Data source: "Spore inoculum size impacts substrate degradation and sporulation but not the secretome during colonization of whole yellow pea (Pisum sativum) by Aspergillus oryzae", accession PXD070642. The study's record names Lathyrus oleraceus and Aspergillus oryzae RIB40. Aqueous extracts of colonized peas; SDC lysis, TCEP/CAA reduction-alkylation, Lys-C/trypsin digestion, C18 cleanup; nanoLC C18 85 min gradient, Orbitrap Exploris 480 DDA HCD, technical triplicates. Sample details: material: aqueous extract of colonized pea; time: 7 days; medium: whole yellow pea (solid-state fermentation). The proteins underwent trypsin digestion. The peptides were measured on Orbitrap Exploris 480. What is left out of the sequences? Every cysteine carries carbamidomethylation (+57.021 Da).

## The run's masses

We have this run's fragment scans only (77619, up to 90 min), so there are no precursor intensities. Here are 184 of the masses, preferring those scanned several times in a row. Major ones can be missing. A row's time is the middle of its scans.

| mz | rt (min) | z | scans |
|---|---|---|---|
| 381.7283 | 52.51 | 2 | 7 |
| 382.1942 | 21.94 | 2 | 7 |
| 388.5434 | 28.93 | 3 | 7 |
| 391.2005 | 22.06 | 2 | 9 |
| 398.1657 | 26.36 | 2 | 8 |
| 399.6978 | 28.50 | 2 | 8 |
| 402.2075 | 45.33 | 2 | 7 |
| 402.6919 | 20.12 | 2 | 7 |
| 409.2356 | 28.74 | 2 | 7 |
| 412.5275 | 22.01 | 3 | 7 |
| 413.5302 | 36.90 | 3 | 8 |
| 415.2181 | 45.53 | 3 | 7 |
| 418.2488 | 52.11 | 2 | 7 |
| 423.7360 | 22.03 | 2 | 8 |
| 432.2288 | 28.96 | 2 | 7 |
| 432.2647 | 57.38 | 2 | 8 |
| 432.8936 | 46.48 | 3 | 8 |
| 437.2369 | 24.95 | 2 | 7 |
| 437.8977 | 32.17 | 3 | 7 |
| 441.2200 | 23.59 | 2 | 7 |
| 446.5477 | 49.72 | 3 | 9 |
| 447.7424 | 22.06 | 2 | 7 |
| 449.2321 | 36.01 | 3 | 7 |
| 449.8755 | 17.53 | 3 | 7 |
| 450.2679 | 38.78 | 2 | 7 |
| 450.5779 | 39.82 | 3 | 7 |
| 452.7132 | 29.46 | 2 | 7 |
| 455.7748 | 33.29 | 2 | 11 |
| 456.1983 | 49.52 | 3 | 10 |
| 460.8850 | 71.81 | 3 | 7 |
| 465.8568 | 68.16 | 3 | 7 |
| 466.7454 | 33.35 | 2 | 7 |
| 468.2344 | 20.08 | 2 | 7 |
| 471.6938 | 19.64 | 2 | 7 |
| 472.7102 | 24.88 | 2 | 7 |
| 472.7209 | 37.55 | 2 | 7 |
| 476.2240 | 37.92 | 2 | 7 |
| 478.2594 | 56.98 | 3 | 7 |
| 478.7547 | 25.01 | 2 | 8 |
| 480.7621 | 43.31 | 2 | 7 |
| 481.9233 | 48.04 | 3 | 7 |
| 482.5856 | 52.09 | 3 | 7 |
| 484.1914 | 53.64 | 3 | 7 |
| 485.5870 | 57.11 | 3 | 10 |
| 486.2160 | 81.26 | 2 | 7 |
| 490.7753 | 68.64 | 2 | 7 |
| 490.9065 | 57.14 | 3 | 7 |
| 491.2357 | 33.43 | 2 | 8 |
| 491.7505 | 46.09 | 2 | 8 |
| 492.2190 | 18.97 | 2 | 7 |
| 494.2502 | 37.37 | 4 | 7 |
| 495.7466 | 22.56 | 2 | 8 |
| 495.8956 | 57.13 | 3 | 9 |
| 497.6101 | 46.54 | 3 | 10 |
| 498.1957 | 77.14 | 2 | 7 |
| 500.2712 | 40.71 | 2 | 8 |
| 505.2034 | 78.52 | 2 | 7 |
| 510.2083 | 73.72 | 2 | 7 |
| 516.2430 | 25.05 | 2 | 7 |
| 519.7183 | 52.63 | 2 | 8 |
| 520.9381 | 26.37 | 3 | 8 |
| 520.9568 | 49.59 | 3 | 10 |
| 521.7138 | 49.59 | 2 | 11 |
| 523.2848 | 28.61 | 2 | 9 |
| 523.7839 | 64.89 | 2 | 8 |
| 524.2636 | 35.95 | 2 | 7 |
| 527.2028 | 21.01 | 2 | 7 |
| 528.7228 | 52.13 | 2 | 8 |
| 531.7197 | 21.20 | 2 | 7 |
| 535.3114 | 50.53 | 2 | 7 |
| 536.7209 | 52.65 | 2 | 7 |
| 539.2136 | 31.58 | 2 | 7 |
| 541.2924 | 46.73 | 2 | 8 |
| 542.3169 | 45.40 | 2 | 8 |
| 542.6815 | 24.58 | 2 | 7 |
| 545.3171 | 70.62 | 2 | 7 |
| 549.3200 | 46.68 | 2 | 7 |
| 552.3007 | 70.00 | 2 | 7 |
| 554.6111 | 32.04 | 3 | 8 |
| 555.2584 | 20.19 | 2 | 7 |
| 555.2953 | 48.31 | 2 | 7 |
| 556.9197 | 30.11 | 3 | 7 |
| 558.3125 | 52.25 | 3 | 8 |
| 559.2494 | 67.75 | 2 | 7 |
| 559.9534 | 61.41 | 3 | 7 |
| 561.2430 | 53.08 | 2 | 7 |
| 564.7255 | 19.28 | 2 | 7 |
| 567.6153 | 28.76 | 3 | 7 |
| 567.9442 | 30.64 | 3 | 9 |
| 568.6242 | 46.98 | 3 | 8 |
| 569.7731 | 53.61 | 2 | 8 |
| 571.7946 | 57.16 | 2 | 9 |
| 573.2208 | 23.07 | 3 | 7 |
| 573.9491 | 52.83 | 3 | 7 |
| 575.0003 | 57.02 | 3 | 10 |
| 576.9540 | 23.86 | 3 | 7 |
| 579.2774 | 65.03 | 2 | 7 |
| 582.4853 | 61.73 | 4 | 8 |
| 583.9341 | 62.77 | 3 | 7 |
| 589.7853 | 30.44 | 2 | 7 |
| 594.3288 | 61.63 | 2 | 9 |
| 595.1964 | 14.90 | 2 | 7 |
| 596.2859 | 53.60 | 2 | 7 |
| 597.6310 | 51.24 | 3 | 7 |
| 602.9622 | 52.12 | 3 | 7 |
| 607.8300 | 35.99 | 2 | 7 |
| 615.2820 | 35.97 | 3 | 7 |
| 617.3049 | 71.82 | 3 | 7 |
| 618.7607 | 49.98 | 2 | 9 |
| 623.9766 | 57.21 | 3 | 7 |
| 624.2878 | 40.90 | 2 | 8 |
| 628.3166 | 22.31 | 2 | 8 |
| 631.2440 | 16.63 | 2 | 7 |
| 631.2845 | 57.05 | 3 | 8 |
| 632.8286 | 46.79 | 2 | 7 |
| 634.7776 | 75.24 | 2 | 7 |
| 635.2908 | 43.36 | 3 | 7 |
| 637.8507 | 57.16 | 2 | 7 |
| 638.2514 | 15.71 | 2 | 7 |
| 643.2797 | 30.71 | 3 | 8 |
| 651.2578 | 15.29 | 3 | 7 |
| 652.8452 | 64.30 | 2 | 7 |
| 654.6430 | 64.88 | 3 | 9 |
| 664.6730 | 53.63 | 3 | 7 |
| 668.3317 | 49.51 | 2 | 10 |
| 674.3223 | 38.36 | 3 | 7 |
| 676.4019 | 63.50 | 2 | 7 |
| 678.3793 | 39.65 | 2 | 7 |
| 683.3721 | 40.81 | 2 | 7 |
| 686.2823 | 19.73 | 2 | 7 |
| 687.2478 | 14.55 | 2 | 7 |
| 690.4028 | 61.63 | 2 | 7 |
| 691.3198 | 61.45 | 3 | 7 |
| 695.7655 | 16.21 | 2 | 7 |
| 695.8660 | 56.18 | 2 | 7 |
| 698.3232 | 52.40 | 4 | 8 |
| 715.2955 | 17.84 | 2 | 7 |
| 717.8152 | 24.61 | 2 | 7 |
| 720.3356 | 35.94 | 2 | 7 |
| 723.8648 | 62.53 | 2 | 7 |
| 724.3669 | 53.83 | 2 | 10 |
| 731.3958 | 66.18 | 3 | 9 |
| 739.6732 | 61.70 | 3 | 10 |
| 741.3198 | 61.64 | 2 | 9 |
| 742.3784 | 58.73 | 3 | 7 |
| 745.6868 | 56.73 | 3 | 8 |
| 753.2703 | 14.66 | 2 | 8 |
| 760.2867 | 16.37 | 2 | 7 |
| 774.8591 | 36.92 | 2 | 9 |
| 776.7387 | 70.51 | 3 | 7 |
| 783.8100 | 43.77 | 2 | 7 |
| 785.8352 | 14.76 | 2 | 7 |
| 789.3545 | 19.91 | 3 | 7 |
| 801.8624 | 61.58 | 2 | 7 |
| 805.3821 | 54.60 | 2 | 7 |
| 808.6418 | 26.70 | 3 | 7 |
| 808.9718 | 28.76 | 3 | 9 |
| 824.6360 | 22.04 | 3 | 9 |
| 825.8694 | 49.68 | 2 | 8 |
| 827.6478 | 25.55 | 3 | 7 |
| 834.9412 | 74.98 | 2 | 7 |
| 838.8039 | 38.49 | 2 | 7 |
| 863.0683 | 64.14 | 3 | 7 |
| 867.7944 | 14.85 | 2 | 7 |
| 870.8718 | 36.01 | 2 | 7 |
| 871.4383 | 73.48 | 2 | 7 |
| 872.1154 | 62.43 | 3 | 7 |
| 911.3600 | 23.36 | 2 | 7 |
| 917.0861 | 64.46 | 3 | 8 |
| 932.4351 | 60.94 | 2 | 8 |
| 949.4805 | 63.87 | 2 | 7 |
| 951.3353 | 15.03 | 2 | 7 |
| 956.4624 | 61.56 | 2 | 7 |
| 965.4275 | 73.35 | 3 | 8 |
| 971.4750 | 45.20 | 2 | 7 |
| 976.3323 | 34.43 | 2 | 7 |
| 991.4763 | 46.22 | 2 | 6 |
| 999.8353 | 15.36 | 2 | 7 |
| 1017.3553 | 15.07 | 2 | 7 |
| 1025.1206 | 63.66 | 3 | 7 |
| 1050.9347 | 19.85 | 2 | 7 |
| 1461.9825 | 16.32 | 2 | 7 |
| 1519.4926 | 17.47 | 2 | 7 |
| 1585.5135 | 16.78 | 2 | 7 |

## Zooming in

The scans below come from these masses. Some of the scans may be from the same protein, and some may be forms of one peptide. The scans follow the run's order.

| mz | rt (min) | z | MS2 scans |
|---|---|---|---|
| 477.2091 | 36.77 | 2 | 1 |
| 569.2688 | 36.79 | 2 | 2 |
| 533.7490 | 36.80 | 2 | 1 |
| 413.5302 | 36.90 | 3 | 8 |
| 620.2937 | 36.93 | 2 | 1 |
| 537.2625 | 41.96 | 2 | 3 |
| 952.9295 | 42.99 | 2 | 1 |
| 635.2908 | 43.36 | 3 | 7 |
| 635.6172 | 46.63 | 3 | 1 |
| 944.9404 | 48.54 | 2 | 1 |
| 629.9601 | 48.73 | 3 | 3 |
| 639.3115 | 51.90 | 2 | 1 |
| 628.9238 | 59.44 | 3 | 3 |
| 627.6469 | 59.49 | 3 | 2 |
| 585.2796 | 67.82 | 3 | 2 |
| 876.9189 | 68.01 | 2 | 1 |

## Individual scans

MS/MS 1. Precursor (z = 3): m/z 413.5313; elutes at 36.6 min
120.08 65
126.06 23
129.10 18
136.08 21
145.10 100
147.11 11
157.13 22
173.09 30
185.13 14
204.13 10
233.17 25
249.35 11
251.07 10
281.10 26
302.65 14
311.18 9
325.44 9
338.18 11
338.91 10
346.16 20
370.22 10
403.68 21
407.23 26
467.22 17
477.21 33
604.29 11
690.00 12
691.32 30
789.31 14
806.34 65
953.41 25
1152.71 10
Candidate: TALFDSHEYR
Confidence: high
Alternatives: none found
From: DNA, SC102 (AO090102000564, Q2UA33)
Annotation: imm. F = 120.08 | imm. Y = 136.08 | a2 = 145.10 | int(AL-CO) = 157.13 | b2 = 173.09 | int(AL) = 185.13 | y4^2 = 302.65 | y2 = 338.18 | y5^2 = 346.16 | y6^2 = 403.68 | y3 = 467.22 | y7^2 = 477.21 | y4 = 604.29 | y5 = 691.32 | y6-NH3 = 789.31 | y6 = 806.34 | y7 = 953.41

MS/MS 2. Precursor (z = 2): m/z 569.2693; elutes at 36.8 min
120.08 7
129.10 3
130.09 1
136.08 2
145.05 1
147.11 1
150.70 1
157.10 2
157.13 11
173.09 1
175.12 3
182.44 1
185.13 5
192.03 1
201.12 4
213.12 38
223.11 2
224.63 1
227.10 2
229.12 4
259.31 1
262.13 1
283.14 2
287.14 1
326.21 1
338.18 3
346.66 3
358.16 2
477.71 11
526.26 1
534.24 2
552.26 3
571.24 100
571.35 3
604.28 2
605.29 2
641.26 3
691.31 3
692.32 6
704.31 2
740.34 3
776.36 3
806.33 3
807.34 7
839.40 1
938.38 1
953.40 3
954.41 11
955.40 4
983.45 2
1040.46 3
Compared with scan 1, this peptide measures about 101.05 Da lighter. Shared peaks include that scan's y2, y4, y5, y6 and y7.
Candidate: ALFDSHEYR
Confidence: fairly high
Alternatives: none found
From: DNA, SC102 (AO090102000564, Q2UA33)
Annotation: imm. F = 120.08 | imm. Y = 136.08 | a2 = 157.13 | y1 = 175.12 | b2 = 185.13 | y2 = 338.18 | b5 = 534.24 | y4 = 604.28 | y5 = 691.31 | y6 = 806.33 | y7 = 953.40

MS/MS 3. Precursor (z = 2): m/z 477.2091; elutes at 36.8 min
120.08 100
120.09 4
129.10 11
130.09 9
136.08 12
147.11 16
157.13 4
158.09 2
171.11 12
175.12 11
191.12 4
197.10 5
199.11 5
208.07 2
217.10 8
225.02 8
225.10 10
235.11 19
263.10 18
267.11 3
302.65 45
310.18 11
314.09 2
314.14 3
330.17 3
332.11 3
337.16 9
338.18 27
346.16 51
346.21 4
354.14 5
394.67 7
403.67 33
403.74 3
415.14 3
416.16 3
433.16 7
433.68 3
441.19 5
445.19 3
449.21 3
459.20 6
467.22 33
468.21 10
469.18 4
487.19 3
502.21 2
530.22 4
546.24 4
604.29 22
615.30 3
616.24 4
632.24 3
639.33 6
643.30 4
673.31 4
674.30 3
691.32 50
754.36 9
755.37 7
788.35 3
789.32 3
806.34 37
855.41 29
Compared with scan 2, this peptide measures about 184.12 Da lighter. Recurring here: that scan's y1, y2, y4, y5 and y6.
Candidate: FDSHEYR
Confidence: high
Alternatives: none found
From: DNA, SC102 (AO090102000564, Q2UA33)
Annotation: imm. F = 120.08 | imm. Y = 136.08 | y1-NH3 = 158.09 | y1 = 175.12 | int(SH-CO) = 197.10 | int(SH) = 225.10 | a2 = 235.11 | b2 = 263.10 | int(HE) = 267.11 | y4^2 = 302.65 | y5-H2O^2 = 337.16 | y2 = 338.18 | y5^2 = 346.16 | int(SHE) = 354.14 | y6-H2O^2 = 394.67 | y6^2 = 403.67 | y3-H2O = 449.21 | a4 = 459.20 | y3 = 467.22 | prec-H2O^2 = 468.21 | b4-H2O = 469.18 | b4 = 487.19 | y4 = 604.29 | b5 = 616.24 | y5 = 691.32 | y6-NH3 = 789.32 | y6 = 806.34

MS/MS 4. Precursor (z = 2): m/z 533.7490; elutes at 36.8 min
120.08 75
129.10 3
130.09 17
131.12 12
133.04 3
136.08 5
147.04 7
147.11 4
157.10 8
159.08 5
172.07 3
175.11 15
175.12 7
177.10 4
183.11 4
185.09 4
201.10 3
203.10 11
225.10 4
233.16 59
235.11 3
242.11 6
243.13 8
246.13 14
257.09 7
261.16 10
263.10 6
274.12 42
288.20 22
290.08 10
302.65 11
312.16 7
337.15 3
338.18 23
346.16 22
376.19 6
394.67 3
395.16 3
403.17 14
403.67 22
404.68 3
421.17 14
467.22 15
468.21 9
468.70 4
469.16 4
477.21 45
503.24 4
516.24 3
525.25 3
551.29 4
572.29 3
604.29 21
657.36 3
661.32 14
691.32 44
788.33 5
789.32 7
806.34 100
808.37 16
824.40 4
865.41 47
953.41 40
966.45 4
Relative to scan 2, the neutral mass is about 71.04 Da lighter. The peaks in common include that scan's y1, y2, y4, y5, y6 and y7.
Candidate: LFDSHEYR
Confidence: high
Alternatives: none found
From: DNA, SC102 (AO090102000564, Q2UA33)
Annotation: imm. F = 120.08 | imm. Y = 136.08 | y1 = 175.12 | int(SH) = 225.10 | a2 = 233.16 | int(FD-CO) = 235.11 | b2 = 261.16 | int(FD) = 263.10 | y4^2 = 302.65 | y5-H2O^2 = 337.15 | y2 = 338.18 | y5^2 = 346.16 | b3 = 376.19 | y6-H2O^2 = 394.67 | y6-NH3^2 = 395.16 | y6^2 = 403.67 | y3 = 467.22 | y7-H2O^2 = 468.21 | y7^2 = 477.21 | y4 = 604.29 | y5 = 691.32 | y6-H2O = 788.33 | y6-NH3 = 789.32 | y6 = 806.34 | y7 = 953.41

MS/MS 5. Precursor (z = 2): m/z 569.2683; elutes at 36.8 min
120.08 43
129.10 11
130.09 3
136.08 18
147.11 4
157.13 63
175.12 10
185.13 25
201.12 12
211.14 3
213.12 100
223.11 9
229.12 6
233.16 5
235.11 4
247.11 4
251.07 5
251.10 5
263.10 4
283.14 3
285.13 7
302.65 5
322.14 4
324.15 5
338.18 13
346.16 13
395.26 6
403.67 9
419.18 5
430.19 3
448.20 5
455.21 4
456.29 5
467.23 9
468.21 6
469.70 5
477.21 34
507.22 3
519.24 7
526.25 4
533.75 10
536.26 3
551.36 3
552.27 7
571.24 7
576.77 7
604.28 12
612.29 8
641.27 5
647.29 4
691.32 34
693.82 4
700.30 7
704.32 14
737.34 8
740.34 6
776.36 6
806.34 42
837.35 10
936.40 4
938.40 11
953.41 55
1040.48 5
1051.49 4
Same precursor as scan 2 and at about the same time. Shared peaks include that scan's b2, y1, y2, y4, y5, y6 and y7.
Candidate: ALFDSHEYR
Confidence: high
Alternatives: none found
From: DNA, SC102 (AO090102000564, Q2UA33)
Annotation: imm. F = 120.08 | imm. Y = 136.08 | a2 = 157.13 | y1 = 175.12 | b2 = 185.13 | y4^2 = 302.65 | y2 = 338.18 | y5^2 = 346.16 | y6^2 = 403.67 | y3 = 467.23 | y7-H2O^2 = 468.21 | y7^2 = 477.21 | y8^2 = 533.75 | y4 = 604.28 | y5 = 691.32 | y6 = 806.34 | y7 = 953.41

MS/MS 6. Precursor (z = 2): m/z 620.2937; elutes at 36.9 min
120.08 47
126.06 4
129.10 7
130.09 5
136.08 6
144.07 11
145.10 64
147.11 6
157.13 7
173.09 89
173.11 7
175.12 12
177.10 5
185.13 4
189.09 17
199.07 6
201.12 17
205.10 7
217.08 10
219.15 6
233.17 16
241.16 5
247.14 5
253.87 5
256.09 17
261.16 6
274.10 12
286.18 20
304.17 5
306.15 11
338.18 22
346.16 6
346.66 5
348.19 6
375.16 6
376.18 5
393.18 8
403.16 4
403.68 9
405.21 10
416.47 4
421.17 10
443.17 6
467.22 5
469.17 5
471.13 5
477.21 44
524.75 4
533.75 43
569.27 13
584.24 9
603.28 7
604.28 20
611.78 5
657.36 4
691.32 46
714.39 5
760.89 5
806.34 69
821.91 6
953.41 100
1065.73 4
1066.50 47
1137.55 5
Candidate: TALFDSHEYR isolated at M+1
Confidence: high
Alternatives: none found
From: DNA, SC102 (AO090102000564, Q2UA33)
Annotation: imm. F = 120.08 | imm. Y = 136.08 | a2 = 145.10 | int(AL-CO) = 157.13 | b2 = 173.09 | y1 = 175.12 | int(AL) = 185.13 | int(LF-CO) = 233.17 | int(LF) = 261.16 | b3 = 286.18 | y2 = 338.18 | y5^2 = 346.16 | y6^2 = 403.68 | y3 = 467.22 | int(DSHE) = 469.17 | y7^2 = 477.21 | y8-H2O^2 = 524.75 | y8^2 = 533.75 | y9^2 = 569.27 | y4 = 604.28 | y5 = 691.32 | y6 = 806.34 | y7 = 953.41 | y8 = 1066.50

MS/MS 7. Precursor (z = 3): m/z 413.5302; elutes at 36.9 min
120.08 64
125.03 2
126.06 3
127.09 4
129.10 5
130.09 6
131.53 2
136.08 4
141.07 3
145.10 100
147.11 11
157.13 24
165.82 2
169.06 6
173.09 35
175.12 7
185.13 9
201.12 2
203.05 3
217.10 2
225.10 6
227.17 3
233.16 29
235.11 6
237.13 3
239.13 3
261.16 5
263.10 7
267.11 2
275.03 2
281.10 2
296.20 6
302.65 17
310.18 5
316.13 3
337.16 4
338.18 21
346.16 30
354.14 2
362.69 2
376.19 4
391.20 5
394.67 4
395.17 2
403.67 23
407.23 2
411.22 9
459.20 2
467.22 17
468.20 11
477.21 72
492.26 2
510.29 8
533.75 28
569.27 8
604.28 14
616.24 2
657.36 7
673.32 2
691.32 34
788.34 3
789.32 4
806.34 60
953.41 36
The same precursor as scan 1 and at about the same time. Shared peaks include that scan's y4, y4^2, y5, y5^2, y6, y6^2, y7 and y7^2.
Candidate: TALFDSHEYR
Confidence: high
Alternatives: none found
From: DNA, SC102 (AO090102000564, Q2UA33)
Annotation: imm. F = 120.08 | imm. Y = 136.08 | a2 = 145.10 | int(AL-CO) = 157.13 | b2 = 173.09 | y1 = 175.12 | int(AL) = 185.13 | int(SH) = 225.10 | int(LF-CO) = 233.16 | int(FD-CO) = 235.11 | int(LF) = 261.16 | int(FD) = 263.10 | int(HE) = 267.11 | y4^2 = 302.65 | y5-H2O^2 = 337.16 | y2 = 338.18 | y5^2 = 346.16 | int(SHE) = 354.14 | int(LFD) = 376.19 | y6-H2O^2 = 394.67 | y6^2 = 403.67 | y3 = 467.22 | y7-H2O^2 = 468.20 | y7^2 = 477.21 | y8^2 = 533.75 | y9^2 = 569.27 | y4 = 604.28 | y5 = 691.32 | y6-NH3 = 789.32 | y6 = 806.34 | y7 = 953.41

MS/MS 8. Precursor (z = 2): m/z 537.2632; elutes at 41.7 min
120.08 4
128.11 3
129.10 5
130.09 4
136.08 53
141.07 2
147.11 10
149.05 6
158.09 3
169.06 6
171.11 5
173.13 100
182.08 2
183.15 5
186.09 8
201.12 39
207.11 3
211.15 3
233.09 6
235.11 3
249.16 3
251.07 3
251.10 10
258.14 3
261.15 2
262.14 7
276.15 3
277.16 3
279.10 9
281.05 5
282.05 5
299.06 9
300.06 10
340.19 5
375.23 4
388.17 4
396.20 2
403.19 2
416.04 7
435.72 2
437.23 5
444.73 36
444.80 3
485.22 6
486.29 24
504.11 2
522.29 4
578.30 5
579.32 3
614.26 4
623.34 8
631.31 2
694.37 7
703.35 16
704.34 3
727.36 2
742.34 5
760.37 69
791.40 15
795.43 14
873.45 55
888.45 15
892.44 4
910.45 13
Candidate: YDTATFIDK
Confidence: high
Alternatives: none found
From: DNA, SC102 (AO090102000564, Q2UA33)
Annotation: imm. F = 120.08 | y1-H2O = 129.10 | y1-NH3 = 130.09 | imm. Y = 136.08 | y1 = 147.11 | a2 = 251.10 | y2 = 262.14 | b2 = 279.10 | y3 = 375.23 | y4 = 522.29 | y5 = 623.34 | y6 = 694.37 | y7 = 795.43 | y8-H2O = 892.44 | y8 = 910.45

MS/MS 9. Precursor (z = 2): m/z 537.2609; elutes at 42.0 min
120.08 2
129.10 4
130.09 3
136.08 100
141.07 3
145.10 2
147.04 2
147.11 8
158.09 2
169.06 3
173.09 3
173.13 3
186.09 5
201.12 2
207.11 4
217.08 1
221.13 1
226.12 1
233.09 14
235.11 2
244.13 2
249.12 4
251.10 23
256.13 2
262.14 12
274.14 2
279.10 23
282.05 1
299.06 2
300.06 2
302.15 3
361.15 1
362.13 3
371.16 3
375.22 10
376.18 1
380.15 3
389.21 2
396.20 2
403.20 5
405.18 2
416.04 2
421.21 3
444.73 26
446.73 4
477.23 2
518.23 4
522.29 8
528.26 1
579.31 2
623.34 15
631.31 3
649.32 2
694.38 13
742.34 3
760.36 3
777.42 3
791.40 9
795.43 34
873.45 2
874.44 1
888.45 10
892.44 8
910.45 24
The same precursor as scan 8 and at about the same time. Recurring here: scan 8's y1, y2, y3, y4, y5, y6, y7 and y8.
Candidate: YDTATFIDK
Confidence: high
Alternatives: none found
From: DNA, SC102 (AO090102000564, Q2UA33)
Annotation: imm. F = 120.08 | y1-H2O = 129.10 | y1-NH3 = 130.09 | imm. Y = 136.08 | int(TA-CO) = 145.10 | y1 = 147.11 | int(TA) = 173.09 | int(DT) = 217.08 | int(TF-CO) = 221.13 | y2-H2O = 244.13 | int(TF) = 249.12 | a2 = 251.10 | int(TAT-H2O) = 256.13 | y2 = 262.14 | int(TAT) = 274.14 | b2 = 279.10 | b3-H2O = 362.13 | y3 = 375.22 | int(FID) = 376.18 | b3 = 380.15 | y7-H2O^2 = 389.21 | int(TATF) = 421.21 | y8-H2O^2 = 446.73 | int(TFID) = 477.23 | y4 = 522.29 | prec-H2O^2 = 528.26 | y5 = 623.34 | y6 = 694.38 | y7-H2O = 777.42 | y7 = 795.43 | y8-H2O = 892.44 | y8 = 910.45

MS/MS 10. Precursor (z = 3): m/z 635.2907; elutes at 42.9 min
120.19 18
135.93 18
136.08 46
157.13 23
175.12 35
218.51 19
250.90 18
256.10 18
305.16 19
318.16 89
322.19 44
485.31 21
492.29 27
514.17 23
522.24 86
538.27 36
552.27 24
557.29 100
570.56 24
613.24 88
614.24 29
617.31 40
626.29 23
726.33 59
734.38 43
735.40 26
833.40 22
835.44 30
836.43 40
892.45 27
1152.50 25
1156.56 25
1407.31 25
Candidate: NM(ox)HDVIGNDGTVPSEFR
Confidence: high
Alternatives: none found
From: DNA, SC102 (AO090102000564, Q2UA33)
Annotation: y1 = 175.12 | y2-NH3 = 305.16 | y5^2 = 318.16 | y2 = 322.19 | b4 = 514.17 | y4 = 538.27 | y10-H2O^2 = 552.27 | b5 = 613.24 | y5-H2O = 617.31 | b6 = 726.33 | y6 = 734.38 | b8-CH4SO = 833.40 | y7 = 835.44 | y8 = 892.45

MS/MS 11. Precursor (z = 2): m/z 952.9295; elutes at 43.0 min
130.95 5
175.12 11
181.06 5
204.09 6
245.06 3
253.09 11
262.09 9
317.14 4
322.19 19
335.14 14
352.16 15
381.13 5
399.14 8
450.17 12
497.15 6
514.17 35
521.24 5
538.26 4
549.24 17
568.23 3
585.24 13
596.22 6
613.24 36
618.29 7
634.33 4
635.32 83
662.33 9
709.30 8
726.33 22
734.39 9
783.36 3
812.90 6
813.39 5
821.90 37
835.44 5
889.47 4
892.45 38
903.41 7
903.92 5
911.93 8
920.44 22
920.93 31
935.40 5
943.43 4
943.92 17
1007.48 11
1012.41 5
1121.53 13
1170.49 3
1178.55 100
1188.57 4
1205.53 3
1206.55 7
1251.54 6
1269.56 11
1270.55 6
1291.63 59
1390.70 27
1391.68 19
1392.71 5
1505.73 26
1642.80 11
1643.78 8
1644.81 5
Candidate: NM(ox)HDVIGNDGTVPSEFR isolated at M+1
Confidence: high
Alternatives: none found
From: DNA, SC102 (AO090102000564, Q2UA33)
Annotation: y1 = 175.12 | b2-NH3 = 245.06 | int(HD) = 253.09 | b2 = 262.09 | y2 = 322.19 | b3-CH4SO = 335.14 | int(HDV) = 352.16 | b3-H2O = 381.13 | b3 = 399.14 | b4-CH4SO = 450.17 | b4-NH3 = 497.15 | b4 = 514.17 | y4-NH3 = 521.24 | y4 = 538.26 | b5-CH4SO = 549.24 | a5 = 585.24 | b5-NH3 = 596.22 | b5 = 613.24 | y5-NH3 = 618.29 | y5 = 635.32 | b6-CH4SO = 662.33 | b6-NH3 = 709.30 | b6 = 726.33 | y6 = 734.39 | b7 = 783.36 | y15-H2O^2 = 812.90 | y15-NH3^2 = 813.39 | y15^2 = 821.90 | y7 = 835.44 | y8 = 892.45 | prec-CH4SO^2 = 920.44 | prec-H2O^2 = 943.43 | prec-NH3^2 = 943.92 | y9 = 1007.48 | b9 = 1012.41 | y10 = 1121.53 | b11 = 1170.49 | y11 = 1178.55 | b12-H2O = 1251.54 | b12 = 1269.56 | y12 = 1291.63 | y13 = 1390.70 | y14 = 1505.73 | y15 = 1642.80

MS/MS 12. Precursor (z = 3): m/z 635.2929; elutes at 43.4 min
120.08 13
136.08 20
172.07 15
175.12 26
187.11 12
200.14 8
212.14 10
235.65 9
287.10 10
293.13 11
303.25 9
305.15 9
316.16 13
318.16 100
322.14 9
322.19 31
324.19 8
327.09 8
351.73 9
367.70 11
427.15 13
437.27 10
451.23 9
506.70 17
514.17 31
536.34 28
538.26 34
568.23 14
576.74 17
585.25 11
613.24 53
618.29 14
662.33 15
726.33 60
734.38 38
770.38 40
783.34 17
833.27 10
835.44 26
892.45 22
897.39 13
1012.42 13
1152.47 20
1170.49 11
The same precursor as scan 10 and at about the same time. Recurring here: scan 10's b6, y1, y2, y4, y5^2, y6, y7 and y8.
Candidate: NM(ox)HDVIGNDGTVPSEFR
Confidence: high
Alternatives: none found
From: DNA, SC102 (AO090102000564, Q2UA33)
Annotation: imm. F = 120.08 | int(GN) = 172.07 | y1 = 175.12 | int(GND) = 287.10 | y5^2 = 318.16 | y2 = 322.19 | y6^2 = 367.70 | y3 = 451.23 | b9^2 = 506.70 | b4 = 514.17 | y4 = 538.26 | b11-H2O^2 = 576.74 | b5 = 613.24 | y5-NH3 = 618.29 | b6-CH4SO = 662.33 | b6 = 726.33 | y6 = 734.38 | b7 = 783.34 | y7 = 835.44 | y8 = 892.45 | b8 = 897.39 | b9 = 1012.42 | b11-H2O = 1152.47 | b11 = 1170.49

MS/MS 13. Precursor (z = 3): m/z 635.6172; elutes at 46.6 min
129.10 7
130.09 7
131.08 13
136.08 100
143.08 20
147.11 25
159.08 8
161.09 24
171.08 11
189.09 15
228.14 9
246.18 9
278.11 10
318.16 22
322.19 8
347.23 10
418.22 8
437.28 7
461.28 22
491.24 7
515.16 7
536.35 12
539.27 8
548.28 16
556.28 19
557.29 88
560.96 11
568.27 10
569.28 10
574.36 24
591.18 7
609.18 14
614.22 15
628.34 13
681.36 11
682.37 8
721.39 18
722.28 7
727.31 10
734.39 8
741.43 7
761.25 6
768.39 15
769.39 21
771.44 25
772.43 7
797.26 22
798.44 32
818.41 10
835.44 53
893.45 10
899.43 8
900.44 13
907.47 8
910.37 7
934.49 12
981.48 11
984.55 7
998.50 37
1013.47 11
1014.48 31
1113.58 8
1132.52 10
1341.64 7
Compared with scan 12, this peptide measures about 0.97 Da heavier. Recurring here: scan 12's y2, y5^2, y6 and y7. Moved by the same mass: scan 12's b5 to 614.22, b6 to 727.31.
Candidate: N(deam)M(ox)HDVIGNDGTVPSEFR
Confidence: medium
Alternatives: none found
From: DNA, SC102 (AO090102000564, Q2UA33), if the peptide is right
Annotation: y5^2 = 318.16 | y2 = 322.19 | y7^2 = 418.22 | b4 = 515.16 | b5 = 614.22 | b6 = 727.31 | y6 = 734.39 | y7-NH3 = 818.41 | y7 = 835.44

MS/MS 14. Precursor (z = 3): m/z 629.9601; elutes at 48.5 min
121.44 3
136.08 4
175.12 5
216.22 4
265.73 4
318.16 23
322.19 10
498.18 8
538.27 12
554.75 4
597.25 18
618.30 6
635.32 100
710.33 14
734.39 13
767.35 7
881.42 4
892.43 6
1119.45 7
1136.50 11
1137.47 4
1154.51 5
Against scan 10, the neutral mass is about 15.99 Da lighter. Recurring here: scan 10's y1, y2, y4, y5^2 and y6. Moved by the same mass: scan 10's b4 to 498.18, b5 to 597.25, b6 to 710.33.
Candidate: NMHDVIGNDGTVPSEFR
Confidence: high
Alternatives: none found
From: DNA, SC102 (AO090102000564, Q2UA33)
Annotation: y1 = 175.12 | y5^2 = 318.16 | y2 = 322.19 | b4 = 498.18 | y4 = 538.27 | b5 = 597.25 | y5 = 635.32 | b6 = 710.33 | y6 = 734.39 | b7 = 767.35 | b11-NH3 = 1137.47

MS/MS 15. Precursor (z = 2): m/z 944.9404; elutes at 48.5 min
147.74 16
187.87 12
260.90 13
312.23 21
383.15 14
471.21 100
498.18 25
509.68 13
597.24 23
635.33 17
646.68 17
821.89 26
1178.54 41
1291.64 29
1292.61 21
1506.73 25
Candidate: NMHDVIGNDGTVPSEFR isolated at M+1
Confidence: fairly high
Alternatives: none found
From: DNA, SC102 (AO090102000564, Q2UA33)
Annotation: b3 = 383.15 | b4 = 498.18 | b5 = 597.24 | y15^2 = 821.89 | y11 = 1178.54 | y12 = 1291.64

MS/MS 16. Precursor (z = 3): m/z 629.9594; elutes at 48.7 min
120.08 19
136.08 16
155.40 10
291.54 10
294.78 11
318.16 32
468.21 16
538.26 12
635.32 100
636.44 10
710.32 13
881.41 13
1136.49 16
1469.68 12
The same precursor as scan 14 and at about the same time. Shared peaks include that scan's y4, y5 and y5^2.
Candidate: NMHDVIGNDGTVPSEFR
Confidence: fairly high
Alternatives: none found
From: DNA, SC102 (AO090102000564, Q2UA33)
Annotation: imm. F = 120.08 | y5^2 = 318.16 | y4 = 538.26 | y5 = 635.32 | b11-H2O = 1136.49

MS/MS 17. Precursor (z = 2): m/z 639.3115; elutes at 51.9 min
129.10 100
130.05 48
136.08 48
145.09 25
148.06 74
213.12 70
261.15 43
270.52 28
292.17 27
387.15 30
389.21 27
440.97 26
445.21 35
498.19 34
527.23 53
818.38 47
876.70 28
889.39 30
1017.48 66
Candidate: KYPNWEAQLE
Confidence: high
Alternatives: none found
From: DNA, SC102 (AO090102000564, Q2UA33)
Annotation: y1-H2O = 130.05 | imm. Y = 136.08 | y1 = 148.06 | y2 = 261.15 | b2 = 292.17 | b3 = 389.21 | b7^2 = 445.21 | int(PNWE) = 527.23 | b6 = 818.38 | y7 = 889.39 | b8 = 1017.48

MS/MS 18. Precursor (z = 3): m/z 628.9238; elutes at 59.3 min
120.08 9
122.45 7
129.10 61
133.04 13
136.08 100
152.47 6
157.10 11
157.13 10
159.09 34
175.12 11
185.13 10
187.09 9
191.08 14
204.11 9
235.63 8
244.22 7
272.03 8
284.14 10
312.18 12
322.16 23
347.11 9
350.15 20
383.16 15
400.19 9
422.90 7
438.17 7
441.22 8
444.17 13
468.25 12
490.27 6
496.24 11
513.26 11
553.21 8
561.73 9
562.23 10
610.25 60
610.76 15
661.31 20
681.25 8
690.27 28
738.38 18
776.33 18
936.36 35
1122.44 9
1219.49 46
Candidate: GVYWCPWCDGYEHR
Confidence: high
Alternatives: none found
From: DNA, SC102 (AO090102000564, Q2UA33)
Annotation: a2 = 129.10 | imm. C(cam) = 133.04 | imm. Y = 136.08 | b2 = 157.10 | imm. W = 159.09 | y1 = 175.12 | int(PW) = 284.14 | y2 = 312.18 | y5-H2O^2 = 322.16 | int(YW) = 350.15 | y3 = 441.22 | int(WCP) = 444.17 | y8-NH3^2 = 553.21 | y8^2 = 561.73 | y8^2+i = 562.23 | y9^2 = 610.25 | y5 = 661.31 | y10^2 = 690.27 | y6 = 776.33 | y7 = 936.36 | y8 = 1122.44 | y9 = 1219.49

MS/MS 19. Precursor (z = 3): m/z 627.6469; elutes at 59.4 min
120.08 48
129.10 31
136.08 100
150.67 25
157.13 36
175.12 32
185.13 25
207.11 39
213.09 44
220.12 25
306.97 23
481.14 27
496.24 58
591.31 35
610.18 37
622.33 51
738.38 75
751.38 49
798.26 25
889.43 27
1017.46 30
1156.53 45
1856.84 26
Candidate: KYPNWEAQLEAYNVR
Confidence: fairly high
Alternatives: none found
From: DNA, SC102 (AO090102000564, Q2UA33)
Annotation: imm. Y = 136.08 | y1 = 175.12 | y5 = 622.33 | y6 = 751.38 | b7 = 889.43 | b8 = 1017.46

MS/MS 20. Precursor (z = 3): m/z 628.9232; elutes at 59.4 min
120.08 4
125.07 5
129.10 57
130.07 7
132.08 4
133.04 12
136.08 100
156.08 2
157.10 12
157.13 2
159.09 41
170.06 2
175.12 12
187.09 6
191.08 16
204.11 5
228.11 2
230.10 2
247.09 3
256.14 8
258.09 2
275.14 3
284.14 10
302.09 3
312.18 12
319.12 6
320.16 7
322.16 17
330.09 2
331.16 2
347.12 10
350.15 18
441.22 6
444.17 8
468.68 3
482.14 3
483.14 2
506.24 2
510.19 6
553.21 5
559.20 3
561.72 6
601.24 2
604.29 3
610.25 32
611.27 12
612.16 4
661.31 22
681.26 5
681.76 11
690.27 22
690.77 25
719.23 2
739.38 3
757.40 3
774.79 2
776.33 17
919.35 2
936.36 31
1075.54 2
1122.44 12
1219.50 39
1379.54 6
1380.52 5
The same precursor as scan 18 and at about the same time. The peaks in common include scan 18's y5, y6, y7, y8, y8^2, y9, y9^2 and y10^2.
Candidate: GVYWCPWCDGYEHR
Confidence: high
Alternatives: none found
From: DNA, SC102 (AO090102000564, Q2UA33)
Annotation: a2 = 129.10 | imm. C(cam) = 133.04 | imm. Y = 136.08 | b2 = 157.10 | imm. W = 159.09 | y1 = 175.12 | int(CP-CO) = 230.10 | int(PW-CO) = 256.14 | int(CP) = 258.09 | int(PW) = 284.14 | y2 = 312.18 | int(WC-CO) = 319.12 | b3 = 320.16 | y5-H2O^2 = 322.16 | y5^2 = 331.16 | int(WC) = 347.12 | int(YW) = 350.15 | y3 = 441.22 | int(WCP) = 444.17 | y7^2 = 468.68 | b4 = 506.24 | y8-NH3^2 = 553.21 | int(PWCD) = 559.20 | y8^2 = 561.72 | y9-H2O^2 = 601.24 | y4 = 604.29 | y9^2 = 610.25 | y5 = 661.31 | y10-H2O^2 = 681.26 | y10-NH3^2 = 681.76 | y10^2 = 690.27 | y10^2+i = 690.77 | y11-NH3^2 = 774.79 | y6 = 776.33 | y7 = 936.36 | y8 = 1122.44 | y9 = 1219.50

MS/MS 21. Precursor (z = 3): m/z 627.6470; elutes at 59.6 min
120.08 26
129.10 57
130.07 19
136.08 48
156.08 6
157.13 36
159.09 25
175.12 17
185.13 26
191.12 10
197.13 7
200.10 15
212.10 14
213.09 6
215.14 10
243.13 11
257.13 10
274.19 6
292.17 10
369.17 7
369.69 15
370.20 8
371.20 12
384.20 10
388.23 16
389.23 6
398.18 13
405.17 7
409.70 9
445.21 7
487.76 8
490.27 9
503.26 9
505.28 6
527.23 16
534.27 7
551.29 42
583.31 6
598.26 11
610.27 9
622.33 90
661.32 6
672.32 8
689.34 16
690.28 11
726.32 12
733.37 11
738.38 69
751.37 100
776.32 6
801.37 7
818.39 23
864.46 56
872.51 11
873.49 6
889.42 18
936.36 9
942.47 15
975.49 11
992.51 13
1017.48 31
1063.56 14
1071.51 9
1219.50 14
The same precursor as scan 19 and at about the same time. The peaks in common include scan 19's b7, b8, y1, y5 and y6.
Candidate: KYPNWEAQLEAYNVR
Confidence: high
Alternatives: none found
From: DNA, SC102 (AO090102000564, Q2UA33)
Annotation: imm. Y = 136.08 | imm. W = 159.09 | y1 = 175.12 | int(AQ) = 200.10 | int(PN) = 212.10 | int(LE-CO) = 215.14 | int(LE) = 243.13 | y2 = 274.19 | b2 = 292.17 | y3 = 388.23 | int(PNW) = 398.18 | b6^2 = 409.70 | b7^2 = 445.21 | y8-H2O^2 = 487.76 | b4 = 503.26 | int(PNWE) = 527.23 | y4-NH3 = 534.27 | y4 = 551.29 | int(PNWEA) = 598.26 | y5 = 622.33 | b5-NH3 = 672.32 | b5 = 689.34 | int(PNWEAQ) = 726.32 | y6-H2O = 733.37 | y6 = 751.37 | b6 = 818.39 | y7 = 864.46 | b7 = 889.42 | y8-NH3 = 975.49 | y8 = 992.51 | b8 = 1017.48 | y9 = 1063.56

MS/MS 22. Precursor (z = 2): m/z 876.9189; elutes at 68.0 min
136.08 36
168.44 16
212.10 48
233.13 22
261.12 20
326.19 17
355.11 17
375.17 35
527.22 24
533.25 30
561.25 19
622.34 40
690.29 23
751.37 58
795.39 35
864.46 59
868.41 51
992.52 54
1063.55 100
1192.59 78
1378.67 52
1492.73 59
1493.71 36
Relative to scan 21, the neutral mass is about 128.10 Da lighter. Recurring here: scan 21's y5, y6, y7, y8 and y9. Moved by the same mass: scan 21's b4 to 375.17 (b3 here), b5 to 561.25 (b4 here), b6 to 690.29 (b5 here).
Candidate: YPNWEAQLEAYNVR
Confidence: high
Alternatives: none found
From: DNA, SC102 (AO090102000564, Q2UA33)
Annotation: imm. Y = 136.08 | int(PN) = 212.10 | a2 = 233.13 | b2 = 261.12 | b3 = 375.17 | a4 = 533.25 | b4 = 561.25 | y5 = 622.34 | b5 = 690.29 | y6 = 751.37 | y13^2 = 795.39 | y7 = 864.46 | prec-NH3^2 = 868.41 | y8 = 992.52 | y9 = 1063.55 | y10 = 1192.59 | y11 = 1378.67 | y12 = 1492.73

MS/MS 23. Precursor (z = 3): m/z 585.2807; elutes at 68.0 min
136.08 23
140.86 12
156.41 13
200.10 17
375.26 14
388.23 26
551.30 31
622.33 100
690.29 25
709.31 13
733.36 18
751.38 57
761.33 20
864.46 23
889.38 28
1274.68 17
Candidate: YPNWEAQLEAYNVR isolated at M+1
Confidence: high
Alternatives: none found
From: DNA, SC102 (AO090102000564, Q2UA33)
Annotation: imm. Y = 136.08 | int(AQ) = 200.10 | y3 = 388.23 | y4 = 551.30 | y5 = 622.33 | b5 = 690.29 | y6-H2O = 733.36 | y6 = 751.38 | b6 = 761.33 | y7 = 864.46 | b7 = 889.38

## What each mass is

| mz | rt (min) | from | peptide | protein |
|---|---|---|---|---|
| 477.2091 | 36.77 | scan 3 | FDSHEYR | DNA, SC102 (Q2UA33) |
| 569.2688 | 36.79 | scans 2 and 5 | ALFDSHEYR | DNA, SC102 (Q2UA33) |
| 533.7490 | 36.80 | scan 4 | LFDSHEYR | DNA, SC102 (Q2UA33) |
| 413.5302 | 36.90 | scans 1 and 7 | TALFDSHEYR | DNA, SC102 (Q2UA33) |
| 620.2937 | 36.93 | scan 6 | TALFDSHEYR isolated at M+1 | DNA, SC102 (Q2UA33) |
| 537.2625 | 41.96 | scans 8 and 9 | YDTATFIDK | DNA, SC102 (Q2UA33) |
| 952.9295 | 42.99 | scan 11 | NM(ox)HDVIGNDGTVPSEFR isolated at M+1 | DNA, SC102 (Q2UA33) |
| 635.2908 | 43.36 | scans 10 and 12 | NM(ox)HDVIGNDGTVPSEFR | DNA, SC102 (Q2UA33) |
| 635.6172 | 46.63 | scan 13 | N(deam)M(ox)HDVIGNDGTVPSEFR (uncertain) | DNA, SC102 (Q2UA33), if the peptide is right |
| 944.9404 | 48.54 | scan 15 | NMHDVIGNDGTVPSEFR isolated at M+1 | DNA, SC102 (Q2UA33) |
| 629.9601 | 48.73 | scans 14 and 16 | NMHDVIGNDGTVPSEFR | DNA, SC102 (Q2UA33) |
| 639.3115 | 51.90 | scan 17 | KYPNWEAQLE | DNA, SC102 (Q2UA33) |
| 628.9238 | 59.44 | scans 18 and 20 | GVYWCPWCDGYEHR | DNA, SC102 (Q2UA33) |
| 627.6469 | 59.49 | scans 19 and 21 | KYPNWEAQLEAYNVR | DNA, SC102 (Q2UA33) |
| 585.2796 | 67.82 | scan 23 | YPNWEAQLEAYNVR isolated at M+1 | DNA, SC102 (Q2UA33) |
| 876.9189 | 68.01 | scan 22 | YPNWEAQLEAYNVR | DNA, SC102 (Q2UA33) |

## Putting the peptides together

- Scans 1, 2, 3, 4, 5, 6, 7, 8, 9, 10, 11, 12, 14, 15, 16, 17, 18, 19, 20, 21, 22 and 23: 10 peptides of DNA, SC102 (AO090102000564, Q2UA33). These scans cover residues 52-61, 67-83, 93-101, 157-170 and 216-230 of its 384 residues. Scan 13 may belong here too.